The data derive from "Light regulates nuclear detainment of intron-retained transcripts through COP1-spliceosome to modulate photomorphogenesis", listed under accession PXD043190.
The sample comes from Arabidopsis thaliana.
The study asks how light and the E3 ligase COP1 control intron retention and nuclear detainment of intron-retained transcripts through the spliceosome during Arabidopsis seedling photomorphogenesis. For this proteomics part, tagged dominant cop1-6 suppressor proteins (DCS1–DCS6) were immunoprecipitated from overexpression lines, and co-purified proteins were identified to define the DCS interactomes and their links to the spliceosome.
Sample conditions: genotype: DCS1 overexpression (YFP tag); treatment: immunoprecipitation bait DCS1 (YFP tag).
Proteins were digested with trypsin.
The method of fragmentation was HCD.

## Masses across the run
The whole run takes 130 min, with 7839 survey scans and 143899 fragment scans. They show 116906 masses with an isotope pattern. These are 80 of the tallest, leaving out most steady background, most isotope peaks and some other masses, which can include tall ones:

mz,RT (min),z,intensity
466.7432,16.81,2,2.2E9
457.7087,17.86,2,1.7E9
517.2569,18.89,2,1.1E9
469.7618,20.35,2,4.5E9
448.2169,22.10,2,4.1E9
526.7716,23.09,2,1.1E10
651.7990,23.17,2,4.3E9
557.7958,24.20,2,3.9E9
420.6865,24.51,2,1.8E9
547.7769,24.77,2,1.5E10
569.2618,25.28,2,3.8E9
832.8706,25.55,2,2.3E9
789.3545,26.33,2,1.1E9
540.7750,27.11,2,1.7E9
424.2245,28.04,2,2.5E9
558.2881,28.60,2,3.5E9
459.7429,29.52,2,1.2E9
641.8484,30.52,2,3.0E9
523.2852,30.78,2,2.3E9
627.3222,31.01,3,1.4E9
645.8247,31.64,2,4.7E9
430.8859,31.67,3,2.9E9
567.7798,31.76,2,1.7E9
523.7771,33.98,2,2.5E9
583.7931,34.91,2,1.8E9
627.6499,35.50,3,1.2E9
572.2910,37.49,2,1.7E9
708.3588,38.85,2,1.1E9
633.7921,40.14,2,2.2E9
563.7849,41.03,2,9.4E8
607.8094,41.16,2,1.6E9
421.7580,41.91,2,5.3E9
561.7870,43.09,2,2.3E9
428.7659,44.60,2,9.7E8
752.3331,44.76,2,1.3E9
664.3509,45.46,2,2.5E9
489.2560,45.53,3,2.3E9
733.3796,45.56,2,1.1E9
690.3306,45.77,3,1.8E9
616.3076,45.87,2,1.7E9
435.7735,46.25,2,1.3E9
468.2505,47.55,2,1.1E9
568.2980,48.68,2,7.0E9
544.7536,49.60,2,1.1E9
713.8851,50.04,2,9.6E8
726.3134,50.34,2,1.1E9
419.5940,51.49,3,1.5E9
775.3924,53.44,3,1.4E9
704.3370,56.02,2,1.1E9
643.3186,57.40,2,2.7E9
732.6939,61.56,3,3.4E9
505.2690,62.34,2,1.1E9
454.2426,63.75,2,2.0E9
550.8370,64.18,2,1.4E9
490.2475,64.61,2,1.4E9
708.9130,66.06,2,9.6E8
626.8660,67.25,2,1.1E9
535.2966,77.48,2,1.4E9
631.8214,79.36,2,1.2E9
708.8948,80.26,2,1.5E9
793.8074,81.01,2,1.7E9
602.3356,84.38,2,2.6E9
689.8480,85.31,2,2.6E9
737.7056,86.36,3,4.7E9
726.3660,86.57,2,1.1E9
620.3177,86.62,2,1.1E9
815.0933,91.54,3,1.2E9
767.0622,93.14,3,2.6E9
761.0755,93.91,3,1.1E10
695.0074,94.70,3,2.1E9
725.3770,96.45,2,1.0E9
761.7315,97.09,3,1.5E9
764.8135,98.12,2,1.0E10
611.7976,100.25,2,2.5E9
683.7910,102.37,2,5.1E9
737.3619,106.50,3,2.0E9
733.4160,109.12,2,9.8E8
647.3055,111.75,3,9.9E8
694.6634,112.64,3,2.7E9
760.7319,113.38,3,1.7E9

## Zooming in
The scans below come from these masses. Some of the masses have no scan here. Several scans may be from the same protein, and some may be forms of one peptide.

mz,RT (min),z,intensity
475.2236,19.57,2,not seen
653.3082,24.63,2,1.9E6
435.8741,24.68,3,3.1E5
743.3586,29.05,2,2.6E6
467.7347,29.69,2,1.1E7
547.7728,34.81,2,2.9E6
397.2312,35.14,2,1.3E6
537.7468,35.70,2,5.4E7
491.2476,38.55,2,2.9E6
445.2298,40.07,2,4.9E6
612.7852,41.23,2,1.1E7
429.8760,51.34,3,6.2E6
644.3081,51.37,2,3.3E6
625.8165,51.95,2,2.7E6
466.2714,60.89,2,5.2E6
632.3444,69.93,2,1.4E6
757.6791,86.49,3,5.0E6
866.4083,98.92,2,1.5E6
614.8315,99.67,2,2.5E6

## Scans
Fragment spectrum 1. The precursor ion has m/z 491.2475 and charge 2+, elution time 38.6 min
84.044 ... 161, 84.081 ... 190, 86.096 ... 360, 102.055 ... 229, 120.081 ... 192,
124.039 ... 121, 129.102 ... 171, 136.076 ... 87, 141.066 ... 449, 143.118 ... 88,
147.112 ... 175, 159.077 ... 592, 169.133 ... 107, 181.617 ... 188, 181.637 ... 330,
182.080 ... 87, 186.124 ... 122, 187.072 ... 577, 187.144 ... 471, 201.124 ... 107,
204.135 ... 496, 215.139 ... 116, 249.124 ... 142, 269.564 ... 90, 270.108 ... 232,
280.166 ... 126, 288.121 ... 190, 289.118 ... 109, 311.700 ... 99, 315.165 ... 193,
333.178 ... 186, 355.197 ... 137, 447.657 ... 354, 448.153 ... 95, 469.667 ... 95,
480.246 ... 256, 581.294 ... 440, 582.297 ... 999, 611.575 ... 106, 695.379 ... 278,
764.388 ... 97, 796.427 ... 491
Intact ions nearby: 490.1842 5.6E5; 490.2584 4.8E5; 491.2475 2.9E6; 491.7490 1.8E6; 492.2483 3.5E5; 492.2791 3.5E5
Peak annotations:
147.11  y1
204.14  y2
333.18  y3
480.25  y4
581.29  y5
187.07  b2
288.12  b3
129.10  y1-H2O
186.12  y2-H2O
315.17  y3-H2O
270.11  b3-H2O
159.08  a2
84.04  imm. E-H2O
84.08  imm. K-NH3
86.10  imm. L/I
102.06  imm. E
120.08  imm. F
Peptide: GETITFEGK, 0.99
Source protein: Protein COFACTOR ASSEMBLY OF COMPLEX C SUBUNIT B CCB1, chloroplastic (CCB1, Q9LSE4)

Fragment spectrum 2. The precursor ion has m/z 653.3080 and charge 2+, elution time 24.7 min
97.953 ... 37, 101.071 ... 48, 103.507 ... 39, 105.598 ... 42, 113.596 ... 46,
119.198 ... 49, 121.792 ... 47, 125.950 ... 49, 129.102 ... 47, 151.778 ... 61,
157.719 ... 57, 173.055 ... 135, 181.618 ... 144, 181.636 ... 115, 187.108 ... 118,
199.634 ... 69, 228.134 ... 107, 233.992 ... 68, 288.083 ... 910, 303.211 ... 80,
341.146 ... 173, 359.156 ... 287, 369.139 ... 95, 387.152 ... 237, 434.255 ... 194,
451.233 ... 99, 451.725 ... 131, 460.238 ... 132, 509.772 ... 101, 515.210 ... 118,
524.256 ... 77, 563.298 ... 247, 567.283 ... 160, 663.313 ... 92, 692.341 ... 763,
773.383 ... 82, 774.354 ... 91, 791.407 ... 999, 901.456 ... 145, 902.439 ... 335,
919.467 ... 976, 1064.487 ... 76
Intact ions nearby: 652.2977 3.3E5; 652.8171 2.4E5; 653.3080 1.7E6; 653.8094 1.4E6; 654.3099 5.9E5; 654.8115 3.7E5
Peak annotations:
303.21  y2
434.26  y3
563.30  y4
692.34  y5
791.41  y6
919.47  y7
460.24  y7^2
509.77  y8^2
567.28  y9^2
173.06  b2
288.08  b3
387.15  b4
515.21  b5
129.10  y1-H2O
901.46  y7-H2O
902.44  y7-NH3
451.23  y7-H2O^2
451.73  y7-NH3^2
369.14  b4-H2O
359.16  a4
228.13  internal-VQ
101.07  imm. Q
Peptide: GDDVQVEEMRK, 0.99
Source protein: Protein COFACTOR ASSEMBLY OF COMPLEX C SUBUNIT B CCB1, chloroplastic (CCB1, Q9LSE4)

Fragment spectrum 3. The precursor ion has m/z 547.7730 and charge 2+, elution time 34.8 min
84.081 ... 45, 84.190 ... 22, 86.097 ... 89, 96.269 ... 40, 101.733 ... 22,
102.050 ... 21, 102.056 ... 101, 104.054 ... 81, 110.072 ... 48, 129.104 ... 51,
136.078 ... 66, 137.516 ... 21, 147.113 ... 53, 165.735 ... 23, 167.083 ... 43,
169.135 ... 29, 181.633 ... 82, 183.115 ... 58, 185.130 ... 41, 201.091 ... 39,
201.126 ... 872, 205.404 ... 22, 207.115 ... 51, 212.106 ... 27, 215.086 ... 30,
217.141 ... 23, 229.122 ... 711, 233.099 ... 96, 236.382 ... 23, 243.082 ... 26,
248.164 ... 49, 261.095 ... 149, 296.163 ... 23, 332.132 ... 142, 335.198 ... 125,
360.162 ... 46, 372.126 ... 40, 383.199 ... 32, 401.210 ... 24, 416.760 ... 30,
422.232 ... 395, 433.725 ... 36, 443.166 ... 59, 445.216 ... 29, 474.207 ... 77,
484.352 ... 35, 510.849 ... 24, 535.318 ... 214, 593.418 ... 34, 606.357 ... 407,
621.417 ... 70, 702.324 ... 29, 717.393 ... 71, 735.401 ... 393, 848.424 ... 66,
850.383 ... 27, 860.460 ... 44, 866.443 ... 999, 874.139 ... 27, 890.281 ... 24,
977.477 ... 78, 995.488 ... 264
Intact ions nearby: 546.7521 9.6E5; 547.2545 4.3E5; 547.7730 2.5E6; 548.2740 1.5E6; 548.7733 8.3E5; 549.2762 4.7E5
Peak annotations:
147.11  y1
248.16  y2
335.20  y3
422.23  y4
535.32  y5
606.36  y6
735.40  y7
866.44  y8
433.73  y8^2
995.49  y9
229.12  b2
360.16  b3
129.10  y1-H2O
717.39  y7-H2O
977.48  y9-H2O
201.13  a2
185.13  internal-AI
201.09  internal-EA
233.10  internal-EM-CO
243.08  internal-EM-H2O
261.10  internal-EM
332.13  internal-MEA
401.21  internal-EAIS
445.22  internal-MEAI
84.08  imm. K-NH3
86.10  imm. L/I
102.06  imm. E
104.05  imm. M
Peptide: VEMEAISSTK, 0.99
Source protein: MATH domain-containing protein (At3g20370, A0A384KW99)

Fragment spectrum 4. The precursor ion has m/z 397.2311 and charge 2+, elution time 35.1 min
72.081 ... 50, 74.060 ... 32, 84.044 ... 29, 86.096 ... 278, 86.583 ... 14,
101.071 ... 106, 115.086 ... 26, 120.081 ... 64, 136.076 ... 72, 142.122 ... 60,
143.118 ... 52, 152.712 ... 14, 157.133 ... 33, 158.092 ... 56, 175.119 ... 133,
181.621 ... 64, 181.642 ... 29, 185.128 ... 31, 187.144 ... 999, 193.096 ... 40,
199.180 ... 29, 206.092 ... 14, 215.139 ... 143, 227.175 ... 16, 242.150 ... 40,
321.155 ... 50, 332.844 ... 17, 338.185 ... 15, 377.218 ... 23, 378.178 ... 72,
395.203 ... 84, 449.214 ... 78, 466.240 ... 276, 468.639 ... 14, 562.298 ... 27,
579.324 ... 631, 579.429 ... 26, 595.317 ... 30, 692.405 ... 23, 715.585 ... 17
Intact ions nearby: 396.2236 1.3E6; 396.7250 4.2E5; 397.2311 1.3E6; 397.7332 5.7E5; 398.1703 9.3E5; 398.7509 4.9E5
Peak annotations:
175.12  y1
338.19  y2
395.20  y3
579.32  y5
692.41  y6
215.14  b2
158.09  y1-NH3
321.16  y2-NH3
378.18  y3-NH3
562.30  y5-NH3
74.06  a1
187.14  a2
157.13  internal-LA-CO
185.13  internal-LA
242.15  internal-ALG
86.10  imm. L/I
136.08  imm. Y
Peptide: TLALGYR, 0.60 / TLLAGYR, 0.25
Two adjacent residues could be the other way round.
Source protein: Phospholipid-transporting ATPase 6 (ALA6, Q9SLK6), if the peptide is right

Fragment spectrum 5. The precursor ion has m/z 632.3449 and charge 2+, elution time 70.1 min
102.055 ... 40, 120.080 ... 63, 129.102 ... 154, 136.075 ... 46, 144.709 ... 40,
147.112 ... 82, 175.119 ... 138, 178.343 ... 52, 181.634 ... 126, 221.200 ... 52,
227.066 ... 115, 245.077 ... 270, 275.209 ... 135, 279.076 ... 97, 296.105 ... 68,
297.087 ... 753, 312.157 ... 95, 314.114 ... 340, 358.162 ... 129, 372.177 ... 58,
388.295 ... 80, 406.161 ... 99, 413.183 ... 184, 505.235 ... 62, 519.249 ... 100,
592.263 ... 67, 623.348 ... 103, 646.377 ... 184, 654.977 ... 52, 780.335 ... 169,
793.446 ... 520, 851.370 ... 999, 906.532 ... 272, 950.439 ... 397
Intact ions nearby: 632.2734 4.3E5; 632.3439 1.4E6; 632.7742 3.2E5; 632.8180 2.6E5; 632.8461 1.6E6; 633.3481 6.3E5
Peak annotations:
147.11  y1
275.21  y2
388.30  y3
646.38  y5
793.45  y6
906.53  y7
245.08  b2
358.16  b3
129.10  y1-H2O
227.07  b2-H2O
102.06  a1
623.35  parent-H2O^2
372.18  internal-EEI
406.16  internal-FEE
519.25  internal-LFEE
120.08  imm. F
Peptide: EDILFEEIKK, 0.99
Source protein: 3-oxo-Delta(4,5)-steroid 5-beta-reductase (VEP1, Q9STX2)

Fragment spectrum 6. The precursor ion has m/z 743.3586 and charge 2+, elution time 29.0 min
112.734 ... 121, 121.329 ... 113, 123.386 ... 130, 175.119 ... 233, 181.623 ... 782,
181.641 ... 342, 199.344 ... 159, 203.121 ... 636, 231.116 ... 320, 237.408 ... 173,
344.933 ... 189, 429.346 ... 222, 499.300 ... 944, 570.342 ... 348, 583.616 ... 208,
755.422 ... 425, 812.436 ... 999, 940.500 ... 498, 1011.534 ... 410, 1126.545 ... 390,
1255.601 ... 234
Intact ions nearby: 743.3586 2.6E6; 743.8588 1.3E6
Peak annotations:
175.12  y1
499.30  y4
570.34  y5
755.42  y7
812.44  y8
940.50  y9
1011.53  y10
1126.55  y11
1255.60  y12
231.12  b2
203.12  a2
Peptide: MVEDAQGNAAPVQR, 0.99
Source protein: Copper-transporting ATPase PAA2, chloroplastic (PAA2, B9DFX7)

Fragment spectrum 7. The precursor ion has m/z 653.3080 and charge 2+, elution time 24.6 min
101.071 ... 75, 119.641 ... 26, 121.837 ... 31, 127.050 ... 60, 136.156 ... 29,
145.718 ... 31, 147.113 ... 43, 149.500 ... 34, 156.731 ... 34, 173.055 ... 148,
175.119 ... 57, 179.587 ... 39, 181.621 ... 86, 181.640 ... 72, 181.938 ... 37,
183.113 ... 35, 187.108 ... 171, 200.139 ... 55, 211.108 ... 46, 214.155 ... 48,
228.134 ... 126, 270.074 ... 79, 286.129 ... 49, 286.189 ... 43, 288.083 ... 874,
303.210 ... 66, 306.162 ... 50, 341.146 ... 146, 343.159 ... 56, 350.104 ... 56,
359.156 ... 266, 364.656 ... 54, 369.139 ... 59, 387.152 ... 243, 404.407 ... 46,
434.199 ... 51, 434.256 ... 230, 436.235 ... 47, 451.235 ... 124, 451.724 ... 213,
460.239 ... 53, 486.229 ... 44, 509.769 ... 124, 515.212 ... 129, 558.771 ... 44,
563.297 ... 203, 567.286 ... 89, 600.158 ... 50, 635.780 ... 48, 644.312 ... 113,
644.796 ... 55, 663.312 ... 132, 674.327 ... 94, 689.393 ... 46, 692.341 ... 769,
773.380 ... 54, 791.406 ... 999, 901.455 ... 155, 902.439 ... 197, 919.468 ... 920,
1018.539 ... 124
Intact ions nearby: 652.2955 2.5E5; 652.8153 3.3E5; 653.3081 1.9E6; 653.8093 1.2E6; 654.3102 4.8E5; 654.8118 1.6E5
Same precursor as scan 2 and at about the same time. Recurring here: that scan's y3, y4, y5, y6, y7, y7^2, y8^2 and y9^2.
Peak annotations:
147.11  y1
303.21  y2
434.26  y3
563.30  y4
692.34  y5
791.41  y6
919.47  y7
460.24  y7^2
1018.54  y8
509.77  y8^2
567.29  y9^2
173.06  b2
288.08  b3
387.15  b4
515.21  b5
286.19  y2-NH3
674.33  y5-H2O
901.46  y7-H2O
902.44  y7-NH3
451.24  y7-H2O^2
451.72  y7-NH3^2
558.77  y9-NH3^2
270.07  b3-H2O
369.14  b4-H2O
359.16  a4
644.31  parent-H2O^2
644.80  parent-NH3^2
200.14  internal-VQ-CO
228.13  internal-VQ
343.16  internal-DVQ
101.07  imm. Q
Peptide: GDDVQVEEMRK, 0.99
Source protein: Protein COFACTOR ASSEMBLY OF COMPLEX C SUBUNIT B CCB1, chloroplastic (CCB1, Q9LSE4)

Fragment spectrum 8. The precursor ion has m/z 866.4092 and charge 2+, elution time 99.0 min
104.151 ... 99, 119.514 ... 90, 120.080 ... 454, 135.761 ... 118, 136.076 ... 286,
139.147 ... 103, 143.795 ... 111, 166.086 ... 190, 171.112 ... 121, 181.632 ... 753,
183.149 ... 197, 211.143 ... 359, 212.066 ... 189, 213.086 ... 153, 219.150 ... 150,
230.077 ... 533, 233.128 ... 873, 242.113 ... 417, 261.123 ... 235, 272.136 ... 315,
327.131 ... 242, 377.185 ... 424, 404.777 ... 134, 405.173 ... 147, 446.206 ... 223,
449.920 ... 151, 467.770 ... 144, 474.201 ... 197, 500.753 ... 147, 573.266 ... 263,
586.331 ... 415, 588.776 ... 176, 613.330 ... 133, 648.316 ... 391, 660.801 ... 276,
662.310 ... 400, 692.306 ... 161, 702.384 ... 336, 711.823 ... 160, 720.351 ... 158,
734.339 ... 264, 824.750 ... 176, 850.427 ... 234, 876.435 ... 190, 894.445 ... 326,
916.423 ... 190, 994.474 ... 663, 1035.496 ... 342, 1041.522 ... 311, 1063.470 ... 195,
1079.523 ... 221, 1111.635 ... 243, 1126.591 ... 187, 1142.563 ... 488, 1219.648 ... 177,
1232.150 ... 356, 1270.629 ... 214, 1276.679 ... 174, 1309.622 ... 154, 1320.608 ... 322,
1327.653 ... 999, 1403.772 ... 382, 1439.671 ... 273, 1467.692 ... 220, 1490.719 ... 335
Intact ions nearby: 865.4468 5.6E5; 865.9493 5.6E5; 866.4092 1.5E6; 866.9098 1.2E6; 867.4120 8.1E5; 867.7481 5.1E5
Peak annotations:
166.09  y1
894.45  y7
1041.52  y8
1142.56  y9
1270.63  y10
1327.65  y11
1490.72  y12
242.11  b3
405.17  b4
994.47  b9
1320.61  b12
660.80  b12^2
1467.69  b13
734.34  b13^2
876.44  y7-H2O
1309.62  y11-H2O
377.19  a4
1439.67  a13
327.13  internal-PDN
446.21  internal-PYGQ
474.20  internal-PDNF
573.27  internal-PDNFV
120.08  imm. F
136.08  imm. Y
Peptide: SGPYGQTFRPDNFVF, 0.99
Source protein: Tubulin beta-3 chain (TUBB3, Q9ASR0)

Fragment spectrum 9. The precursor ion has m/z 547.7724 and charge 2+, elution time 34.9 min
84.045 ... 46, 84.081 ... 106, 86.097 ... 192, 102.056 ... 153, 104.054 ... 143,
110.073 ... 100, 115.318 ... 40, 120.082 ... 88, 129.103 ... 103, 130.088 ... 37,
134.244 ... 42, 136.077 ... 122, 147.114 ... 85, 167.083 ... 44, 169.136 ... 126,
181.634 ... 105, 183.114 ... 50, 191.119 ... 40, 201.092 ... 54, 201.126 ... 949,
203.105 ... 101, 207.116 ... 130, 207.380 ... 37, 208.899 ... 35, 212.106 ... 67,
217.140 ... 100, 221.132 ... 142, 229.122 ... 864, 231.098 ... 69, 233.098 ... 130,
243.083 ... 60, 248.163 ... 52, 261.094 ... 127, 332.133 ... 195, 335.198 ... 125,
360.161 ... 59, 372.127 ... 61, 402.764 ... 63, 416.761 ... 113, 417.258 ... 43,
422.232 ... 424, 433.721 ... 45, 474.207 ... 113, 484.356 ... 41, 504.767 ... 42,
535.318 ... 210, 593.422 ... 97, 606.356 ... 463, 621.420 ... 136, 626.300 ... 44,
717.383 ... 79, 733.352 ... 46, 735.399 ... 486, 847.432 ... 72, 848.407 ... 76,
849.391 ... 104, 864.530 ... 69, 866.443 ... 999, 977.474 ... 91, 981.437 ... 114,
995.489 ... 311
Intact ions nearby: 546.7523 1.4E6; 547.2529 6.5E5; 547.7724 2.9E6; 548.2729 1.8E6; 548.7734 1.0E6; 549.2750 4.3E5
The same precursor as scan 3 and at about the same time. Shared peaks include scan 3's y3, y4, y5, y6, y7, y8, y8^2 and y9.
Peak annotations:
147.11  y1
248.16  y2
335.20  y3
422.23  y4
535.32  y5
606.36  y6
735.40  y7
866.44  y8
433.72  y8^2
995.49  y9
229.12  b2
360.16  b3
129.10  y1-H2O
130.09  y1-NH3
717.38  y7-H2O
977.47  y9-H2O
201.13  a2
201.09  internal-EA
233.10  internal-EM-CO
243.08  internal-EM-H2O
261.09  internal-EM
332.13  internal-MEA
84.05  imm. E-H2O
84.08  imm. K-NH3
86.10  imm. L/I
102.06  imm. E
104.05  imm. M
Peptide: VEMEAISSTK, 0.99
Source protein: MATH domain-containing protein (At3g20370, A0A384KW99)

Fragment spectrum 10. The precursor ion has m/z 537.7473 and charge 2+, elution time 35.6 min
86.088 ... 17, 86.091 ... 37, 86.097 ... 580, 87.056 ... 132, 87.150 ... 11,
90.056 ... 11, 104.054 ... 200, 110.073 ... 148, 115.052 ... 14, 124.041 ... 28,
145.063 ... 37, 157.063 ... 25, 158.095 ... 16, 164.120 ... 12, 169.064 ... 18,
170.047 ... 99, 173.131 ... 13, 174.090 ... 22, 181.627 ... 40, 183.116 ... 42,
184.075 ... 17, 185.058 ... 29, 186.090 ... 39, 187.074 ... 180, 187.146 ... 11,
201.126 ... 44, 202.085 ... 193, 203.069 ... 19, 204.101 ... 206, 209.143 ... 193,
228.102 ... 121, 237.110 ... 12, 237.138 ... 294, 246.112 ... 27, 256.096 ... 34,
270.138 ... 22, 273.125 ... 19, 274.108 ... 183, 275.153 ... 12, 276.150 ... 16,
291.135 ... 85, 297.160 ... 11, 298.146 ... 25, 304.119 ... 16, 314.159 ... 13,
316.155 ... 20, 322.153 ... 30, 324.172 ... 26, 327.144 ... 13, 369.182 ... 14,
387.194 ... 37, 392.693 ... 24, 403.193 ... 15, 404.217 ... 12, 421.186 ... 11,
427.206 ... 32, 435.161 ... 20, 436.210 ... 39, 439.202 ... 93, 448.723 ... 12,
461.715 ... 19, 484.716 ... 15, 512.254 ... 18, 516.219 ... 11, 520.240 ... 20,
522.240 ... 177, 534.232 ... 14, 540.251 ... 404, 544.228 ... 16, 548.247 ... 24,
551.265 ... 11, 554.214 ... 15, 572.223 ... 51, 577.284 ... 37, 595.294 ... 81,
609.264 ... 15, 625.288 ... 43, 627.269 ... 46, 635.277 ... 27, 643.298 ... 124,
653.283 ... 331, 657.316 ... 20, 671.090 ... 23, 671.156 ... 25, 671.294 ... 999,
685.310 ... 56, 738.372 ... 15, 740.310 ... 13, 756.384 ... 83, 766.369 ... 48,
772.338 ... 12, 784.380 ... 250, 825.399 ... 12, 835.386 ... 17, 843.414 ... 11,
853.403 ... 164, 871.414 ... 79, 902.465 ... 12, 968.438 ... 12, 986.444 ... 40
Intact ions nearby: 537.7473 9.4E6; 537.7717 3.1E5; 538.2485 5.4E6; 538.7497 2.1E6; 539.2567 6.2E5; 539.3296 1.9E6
Peak annotations:
90.06  y1
204.10  y2
291.14  y3
404.22  y4
237.14  b2
324.17  b3
439.20  b4
540.25  b5
671.29  b6
784.38  b7
392.69  b7^2
871.41  b8
436.21  b8^2
186.09  y2-H2O
187.07  y2-NH3
273.13  y3-H2O
274.11  y3-NH3
387.19  y4-NH3
421.19  b4-H2O
522.24  b5-H2O
653.28  b6-H2O
327.14  b6-H2O^2
766.37  b7-H2O
853.40  b8-H2O
427.21  b8-H2O^2
968.44  b9-NH3
484.72  b9-NH3^2
209.14  a2
512.25  a5
643.30  a6
756.38  a7
843.41  a8
173.13  internal-LS-CO
174.09  internal-SN-CO
183.12  internal-LS-H2O
184.08  internal-SN-H2O
185.06  internal-SD-H2O
201.13  internal-LS
202.09  internal-SN
203.07  internal-SD
304.12  internal-SDT
435.16  internal-SDTM
86.10  imm. L/I
87.06  imm. N
104.05  imm. M
110.07  imm. H
Peptide: HVSDTMLSNA, 0.99
Source protein: Asparagine synthetase [glutamine-hydrolyzing] 2 (ASN2, Q9LV77)

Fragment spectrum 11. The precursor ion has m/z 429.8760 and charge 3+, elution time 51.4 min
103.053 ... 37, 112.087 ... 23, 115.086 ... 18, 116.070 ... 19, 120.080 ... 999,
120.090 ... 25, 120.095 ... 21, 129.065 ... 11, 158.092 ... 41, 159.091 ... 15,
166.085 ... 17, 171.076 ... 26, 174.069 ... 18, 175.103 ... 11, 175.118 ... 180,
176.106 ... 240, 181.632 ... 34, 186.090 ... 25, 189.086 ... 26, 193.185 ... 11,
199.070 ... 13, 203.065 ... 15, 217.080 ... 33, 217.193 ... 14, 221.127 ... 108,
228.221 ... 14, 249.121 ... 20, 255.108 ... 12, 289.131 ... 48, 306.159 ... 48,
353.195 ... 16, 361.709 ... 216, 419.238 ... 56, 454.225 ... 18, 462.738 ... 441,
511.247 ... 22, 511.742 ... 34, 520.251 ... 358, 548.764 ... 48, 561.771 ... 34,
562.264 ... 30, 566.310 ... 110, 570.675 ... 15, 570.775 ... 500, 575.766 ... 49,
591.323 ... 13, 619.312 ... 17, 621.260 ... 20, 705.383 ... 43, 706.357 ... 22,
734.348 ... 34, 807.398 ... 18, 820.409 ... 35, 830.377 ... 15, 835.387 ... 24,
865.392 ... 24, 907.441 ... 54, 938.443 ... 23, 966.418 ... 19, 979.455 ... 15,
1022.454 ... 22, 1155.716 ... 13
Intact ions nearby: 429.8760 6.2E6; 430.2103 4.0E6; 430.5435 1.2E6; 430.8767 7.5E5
Peak annotations:
175.12  y1
306.16  y2
419.24  y3
566.31  y4
361.71  y5^2
462.74  y7^2
520.25  y8^2
570.78  y9^2
249.12  b2
158.09  y1-NH3
289.13  y2-NH3
705.38  y5-NH3
353.20  y5-NH3^2
820.41  y6-NH3
907.44  y7-NH3
454.23  y7-NH3^2
511.25  y8-H2O^2
511.74  y8-NH3^2
561.77  y9-H2O^2
562.26  y9-NH3^2
221.13  a2
189.09  internal-TD-CO
199.07  internal-TD-H2O
203.07  internal-DS
217.08  internal-TD
112.09  imm. R-NH3
120.08  imm. F
Peptide: FTDSDRFIMR, 0.99
Source protein: Small ribosomal subunit protein eS28x (RPS28C, P34789)

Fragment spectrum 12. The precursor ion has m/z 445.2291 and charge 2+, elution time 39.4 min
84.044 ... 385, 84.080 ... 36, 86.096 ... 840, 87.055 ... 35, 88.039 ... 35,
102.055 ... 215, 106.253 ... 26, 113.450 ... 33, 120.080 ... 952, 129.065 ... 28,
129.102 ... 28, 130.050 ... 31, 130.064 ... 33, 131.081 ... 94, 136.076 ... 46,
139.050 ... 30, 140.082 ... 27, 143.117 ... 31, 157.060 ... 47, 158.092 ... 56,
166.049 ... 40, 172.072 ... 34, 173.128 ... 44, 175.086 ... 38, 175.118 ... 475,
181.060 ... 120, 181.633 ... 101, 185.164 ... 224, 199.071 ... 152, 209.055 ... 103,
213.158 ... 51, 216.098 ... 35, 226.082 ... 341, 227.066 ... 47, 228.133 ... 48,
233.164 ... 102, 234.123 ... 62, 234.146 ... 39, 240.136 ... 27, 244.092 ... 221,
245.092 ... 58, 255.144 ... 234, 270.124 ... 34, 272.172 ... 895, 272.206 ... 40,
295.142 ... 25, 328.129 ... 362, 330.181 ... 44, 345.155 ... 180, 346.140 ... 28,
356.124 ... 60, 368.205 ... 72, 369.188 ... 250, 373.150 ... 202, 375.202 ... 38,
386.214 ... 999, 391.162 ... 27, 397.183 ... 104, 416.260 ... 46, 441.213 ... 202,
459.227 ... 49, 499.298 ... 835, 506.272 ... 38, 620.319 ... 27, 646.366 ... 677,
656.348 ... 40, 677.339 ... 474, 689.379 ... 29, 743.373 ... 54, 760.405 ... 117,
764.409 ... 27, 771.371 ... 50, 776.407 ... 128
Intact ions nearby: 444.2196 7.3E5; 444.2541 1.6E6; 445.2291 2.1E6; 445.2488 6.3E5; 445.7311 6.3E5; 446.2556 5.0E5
Peak annotations:
175.12  y1
272.17  y2
386.21  y3
499.30  y4
646.37  y5
760.41  y6
244.09  b2
391.16  b3
158.09  y1-NH3
255.14  y2-NH3
368.21  y3-H2O
369.19  y3-NH3
226.08  b2-H2O
227.07  b2-NH3
373.15  b3-H2O
102.06  a1
216.10  a2
228.13  internal-LN
375.20  internal-NFL
84.04  imm. E-H2O
86.10  imm. L/I
87.06  imm. N
120.08  imm. F
Peptide: ENFLNPR, 0.99
Source protein: MATH domain-containing protein (At3g20370, A0A384KW99)

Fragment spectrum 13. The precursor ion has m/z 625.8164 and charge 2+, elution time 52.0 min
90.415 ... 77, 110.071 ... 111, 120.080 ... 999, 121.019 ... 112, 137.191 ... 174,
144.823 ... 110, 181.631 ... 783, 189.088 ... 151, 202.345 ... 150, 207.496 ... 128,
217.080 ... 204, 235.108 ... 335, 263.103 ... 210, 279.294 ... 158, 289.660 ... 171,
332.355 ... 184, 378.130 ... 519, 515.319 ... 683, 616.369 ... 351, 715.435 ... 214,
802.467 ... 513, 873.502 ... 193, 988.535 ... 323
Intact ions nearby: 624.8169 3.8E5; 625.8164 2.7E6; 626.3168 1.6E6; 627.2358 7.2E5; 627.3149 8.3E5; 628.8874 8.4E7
Peak annotations:
515.32  y5
616.37  y6
715.44  y7
802.47  y8
873.50  y9
988.54  y10
263.10  b2
378.13  b3
235.11  a2
120.08  imm. F
Peptide: FDDASVTPIGTK, 0.99
Source protein: Ubiquitin carboxyl-terminal hydrolase 24 (UBP24, Q9FPS3)

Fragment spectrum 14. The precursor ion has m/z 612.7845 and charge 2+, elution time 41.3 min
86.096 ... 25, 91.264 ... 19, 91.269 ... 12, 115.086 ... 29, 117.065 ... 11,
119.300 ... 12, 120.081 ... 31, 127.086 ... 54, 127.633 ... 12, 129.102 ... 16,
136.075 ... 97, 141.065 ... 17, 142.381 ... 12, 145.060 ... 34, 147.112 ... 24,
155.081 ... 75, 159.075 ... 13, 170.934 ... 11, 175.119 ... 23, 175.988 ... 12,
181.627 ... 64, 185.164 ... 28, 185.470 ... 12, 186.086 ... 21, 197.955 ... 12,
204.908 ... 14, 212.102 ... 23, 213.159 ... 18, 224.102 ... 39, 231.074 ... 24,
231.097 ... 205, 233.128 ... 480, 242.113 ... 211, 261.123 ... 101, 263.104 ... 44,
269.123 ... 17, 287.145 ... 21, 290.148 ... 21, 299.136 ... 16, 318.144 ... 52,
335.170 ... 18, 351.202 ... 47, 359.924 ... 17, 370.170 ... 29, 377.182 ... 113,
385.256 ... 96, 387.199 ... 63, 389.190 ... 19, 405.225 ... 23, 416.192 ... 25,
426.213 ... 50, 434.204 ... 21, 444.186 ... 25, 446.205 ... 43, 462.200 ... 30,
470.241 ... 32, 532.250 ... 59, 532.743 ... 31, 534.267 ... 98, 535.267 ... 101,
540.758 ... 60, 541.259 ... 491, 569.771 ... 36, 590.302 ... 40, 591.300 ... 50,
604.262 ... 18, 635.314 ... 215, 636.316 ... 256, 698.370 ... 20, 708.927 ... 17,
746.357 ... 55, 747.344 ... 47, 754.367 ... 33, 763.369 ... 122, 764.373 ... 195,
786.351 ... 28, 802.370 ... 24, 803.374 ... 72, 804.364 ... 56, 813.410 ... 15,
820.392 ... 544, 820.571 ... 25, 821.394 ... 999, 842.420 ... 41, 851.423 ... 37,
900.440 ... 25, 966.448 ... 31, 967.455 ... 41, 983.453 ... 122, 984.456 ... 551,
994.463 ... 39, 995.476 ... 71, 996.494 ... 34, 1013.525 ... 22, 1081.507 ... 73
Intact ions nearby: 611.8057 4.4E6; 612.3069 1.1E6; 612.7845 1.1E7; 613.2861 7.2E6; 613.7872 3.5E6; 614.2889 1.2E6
Relative to scan 8, the neutral mass is about 507.25 Da lighter. The peaks in common include scan 8's b3 and b9. Shifted by that mass: scan 8's y7 to 387.20 (y3 here), y8 to 534.27 (y4 here), y9 to 635.31 (y5 here), y10 to 763.37 (y6 here), y11 to 820.39 (y7 here).
Peak annotations:
231.10  y2
387.20  y3
534.27  y4
635.31  y5
763.37  y6
820.39  y7
983.45  y8
540.76  y9^2
145.06  b2
242.11  b3
462.20  b5
994.46  b9
370.17  y3-NH3
803.37  y7-NH3
532.25  y9-NH3^2
224.10  b3-H2O
444.19  b5-H2O
117.07  a2
434.20  a5
604.26  parent-NH3^2
318.14  internal-GPY
377.18  internal-QTF
405.23  internal-TFR
446.21  internal-PYGQ
120.08  imm. F
136.08  imm. Y
Peptide: SGPYGQTFRPD, 0.99
Source protein: Tubulin beta-3 chain (TUBB3, Q9ASR0)

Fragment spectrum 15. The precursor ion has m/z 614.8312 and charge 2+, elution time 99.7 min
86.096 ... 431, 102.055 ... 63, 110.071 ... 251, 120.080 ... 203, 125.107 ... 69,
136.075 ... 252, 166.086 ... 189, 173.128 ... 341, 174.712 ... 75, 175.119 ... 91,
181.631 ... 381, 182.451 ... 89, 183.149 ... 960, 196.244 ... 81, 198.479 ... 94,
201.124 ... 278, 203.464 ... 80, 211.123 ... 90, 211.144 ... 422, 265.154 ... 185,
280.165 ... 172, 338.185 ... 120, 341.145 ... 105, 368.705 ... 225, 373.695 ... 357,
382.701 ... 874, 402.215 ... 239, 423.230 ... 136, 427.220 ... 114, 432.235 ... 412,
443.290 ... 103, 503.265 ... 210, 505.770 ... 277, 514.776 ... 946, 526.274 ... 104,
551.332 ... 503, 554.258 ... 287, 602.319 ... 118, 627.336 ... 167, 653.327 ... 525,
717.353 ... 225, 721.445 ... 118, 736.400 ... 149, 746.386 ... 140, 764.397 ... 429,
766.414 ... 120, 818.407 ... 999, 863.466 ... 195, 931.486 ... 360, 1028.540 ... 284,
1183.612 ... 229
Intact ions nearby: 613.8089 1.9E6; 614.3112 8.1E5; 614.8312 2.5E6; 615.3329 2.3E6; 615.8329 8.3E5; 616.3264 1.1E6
Peak annotations:
166.09  y1
265.15  y2
402.22  y3
503.27  y4
602.32  y5
717.35  y6
818.41  y7
931.49  y8
1028.54  y9
514.78  y9^2
201.12  b2
627.34  b6
505.77  y9-H2O^2
280.17  b3-H2O
173.13  a2
183.15  internal-PL-CO
211.14  internal-PL
338.19  internal-VTH
427.22  internal-PLTD
86.10  imm. L/I
110.07  imm. H
120.08  imm. F
Peptide: LSPLTDVTHVF, 0.99
Source protein: 3-oxo-Delta(4,5)-steroid 5-beta-reductase (VEP1, Q9STX2)

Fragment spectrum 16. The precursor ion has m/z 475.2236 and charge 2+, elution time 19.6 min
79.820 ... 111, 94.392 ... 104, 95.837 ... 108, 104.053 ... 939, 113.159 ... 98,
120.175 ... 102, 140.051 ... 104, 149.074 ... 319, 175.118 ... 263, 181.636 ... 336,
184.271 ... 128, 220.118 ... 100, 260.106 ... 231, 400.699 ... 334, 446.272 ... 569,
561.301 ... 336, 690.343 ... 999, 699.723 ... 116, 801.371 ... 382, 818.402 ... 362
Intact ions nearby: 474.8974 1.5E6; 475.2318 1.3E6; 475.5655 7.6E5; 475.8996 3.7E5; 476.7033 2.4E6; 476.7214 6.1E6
Peak annotations:
175.12  y1
446.27  y4
561.30  y5
690.34  y6
818.40  y7
260.11  b2
801.37  y7-NH3
400.70  y7-H2O^2
104.05  imm. M
Peptide: MQEDSAIR, 0.99
Source protein: hypothetical protein (AT9943_LOCUS9955, A0A7G2ELM8)

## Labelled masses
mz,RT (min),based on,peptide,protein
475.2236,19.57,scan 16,MQEDSAIR,hypothetical protein (A0A7G2ELM8)
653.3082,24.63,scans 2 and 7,GDDVQVEEMRK,CCB1
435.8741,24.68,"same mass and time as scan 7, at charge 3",GDDVQVEEMRK,CCB1
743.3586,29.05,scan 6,MVEDAQGNAAPVQR,PAA2
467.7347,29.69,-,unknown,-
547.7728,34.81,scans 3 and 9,VEMEAISSTK,MATH domain-containing protein (A0A384KW99)
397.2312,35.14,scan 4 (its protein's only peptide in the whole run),TLALGYR (uncertain),"ALA6, if the peptide is right (rests on one peptide)"
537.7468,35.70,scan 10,HVSDTMLSNA,ASN2
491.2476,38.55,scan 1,GETITFEGK,CCB1
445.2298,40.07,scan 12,ENFLNPR,MATH domain-containing protein (A0A384KW99)
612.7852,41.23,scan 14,SGPYGQTFRPD,TUBB3
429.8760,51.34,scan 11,FTDSDRFIMR,RPS28C
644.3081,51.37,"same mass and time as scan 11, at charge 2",FTDSDRFIMR,RPS28C
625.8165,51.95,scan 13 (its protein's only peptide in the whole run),FDDASVTPIGTK,UBP24 (rests on one peptide)
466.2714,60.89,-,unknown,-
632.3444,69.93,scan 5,EDILFEEIKK,VEP1
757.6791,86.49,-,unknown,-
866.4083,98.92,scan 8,SGPYGQTFRPDNFVF,TUBB3
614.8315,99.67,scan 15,LSPLTDVTHVF,VEP1

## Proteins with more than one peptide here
- Scans 1, 2 and 7: 2 peptides of Protein COFACTOR ASSEMBLY OF COMPLEX C SUBUNIT B CCB1, chloroplastic (CCB1, Q9LSE4). These scans cover residues 149-157 and 237-247 of its 267 residues.
- Scans 3, 9 and 12: 2 peptides of MATH domain-containing protein (At3g20370, A0A384KW99). These scans cover residues 234-240 and 366-375 of its 379 residues.
- Scans 5 and 15: 2 peptides of 3-oxo-Delta(4,5)-steroid 5-beta-reductase (VEP1, Q9STX2). These scans cover residues 92-102 and 182-191 of its 388 residues.
- Scans 8 and 14: 2 peptides of Tubulin beta-3 chain (TUBB3, Q9ASR0). These scans cover residues 78-92 of its 450 residues.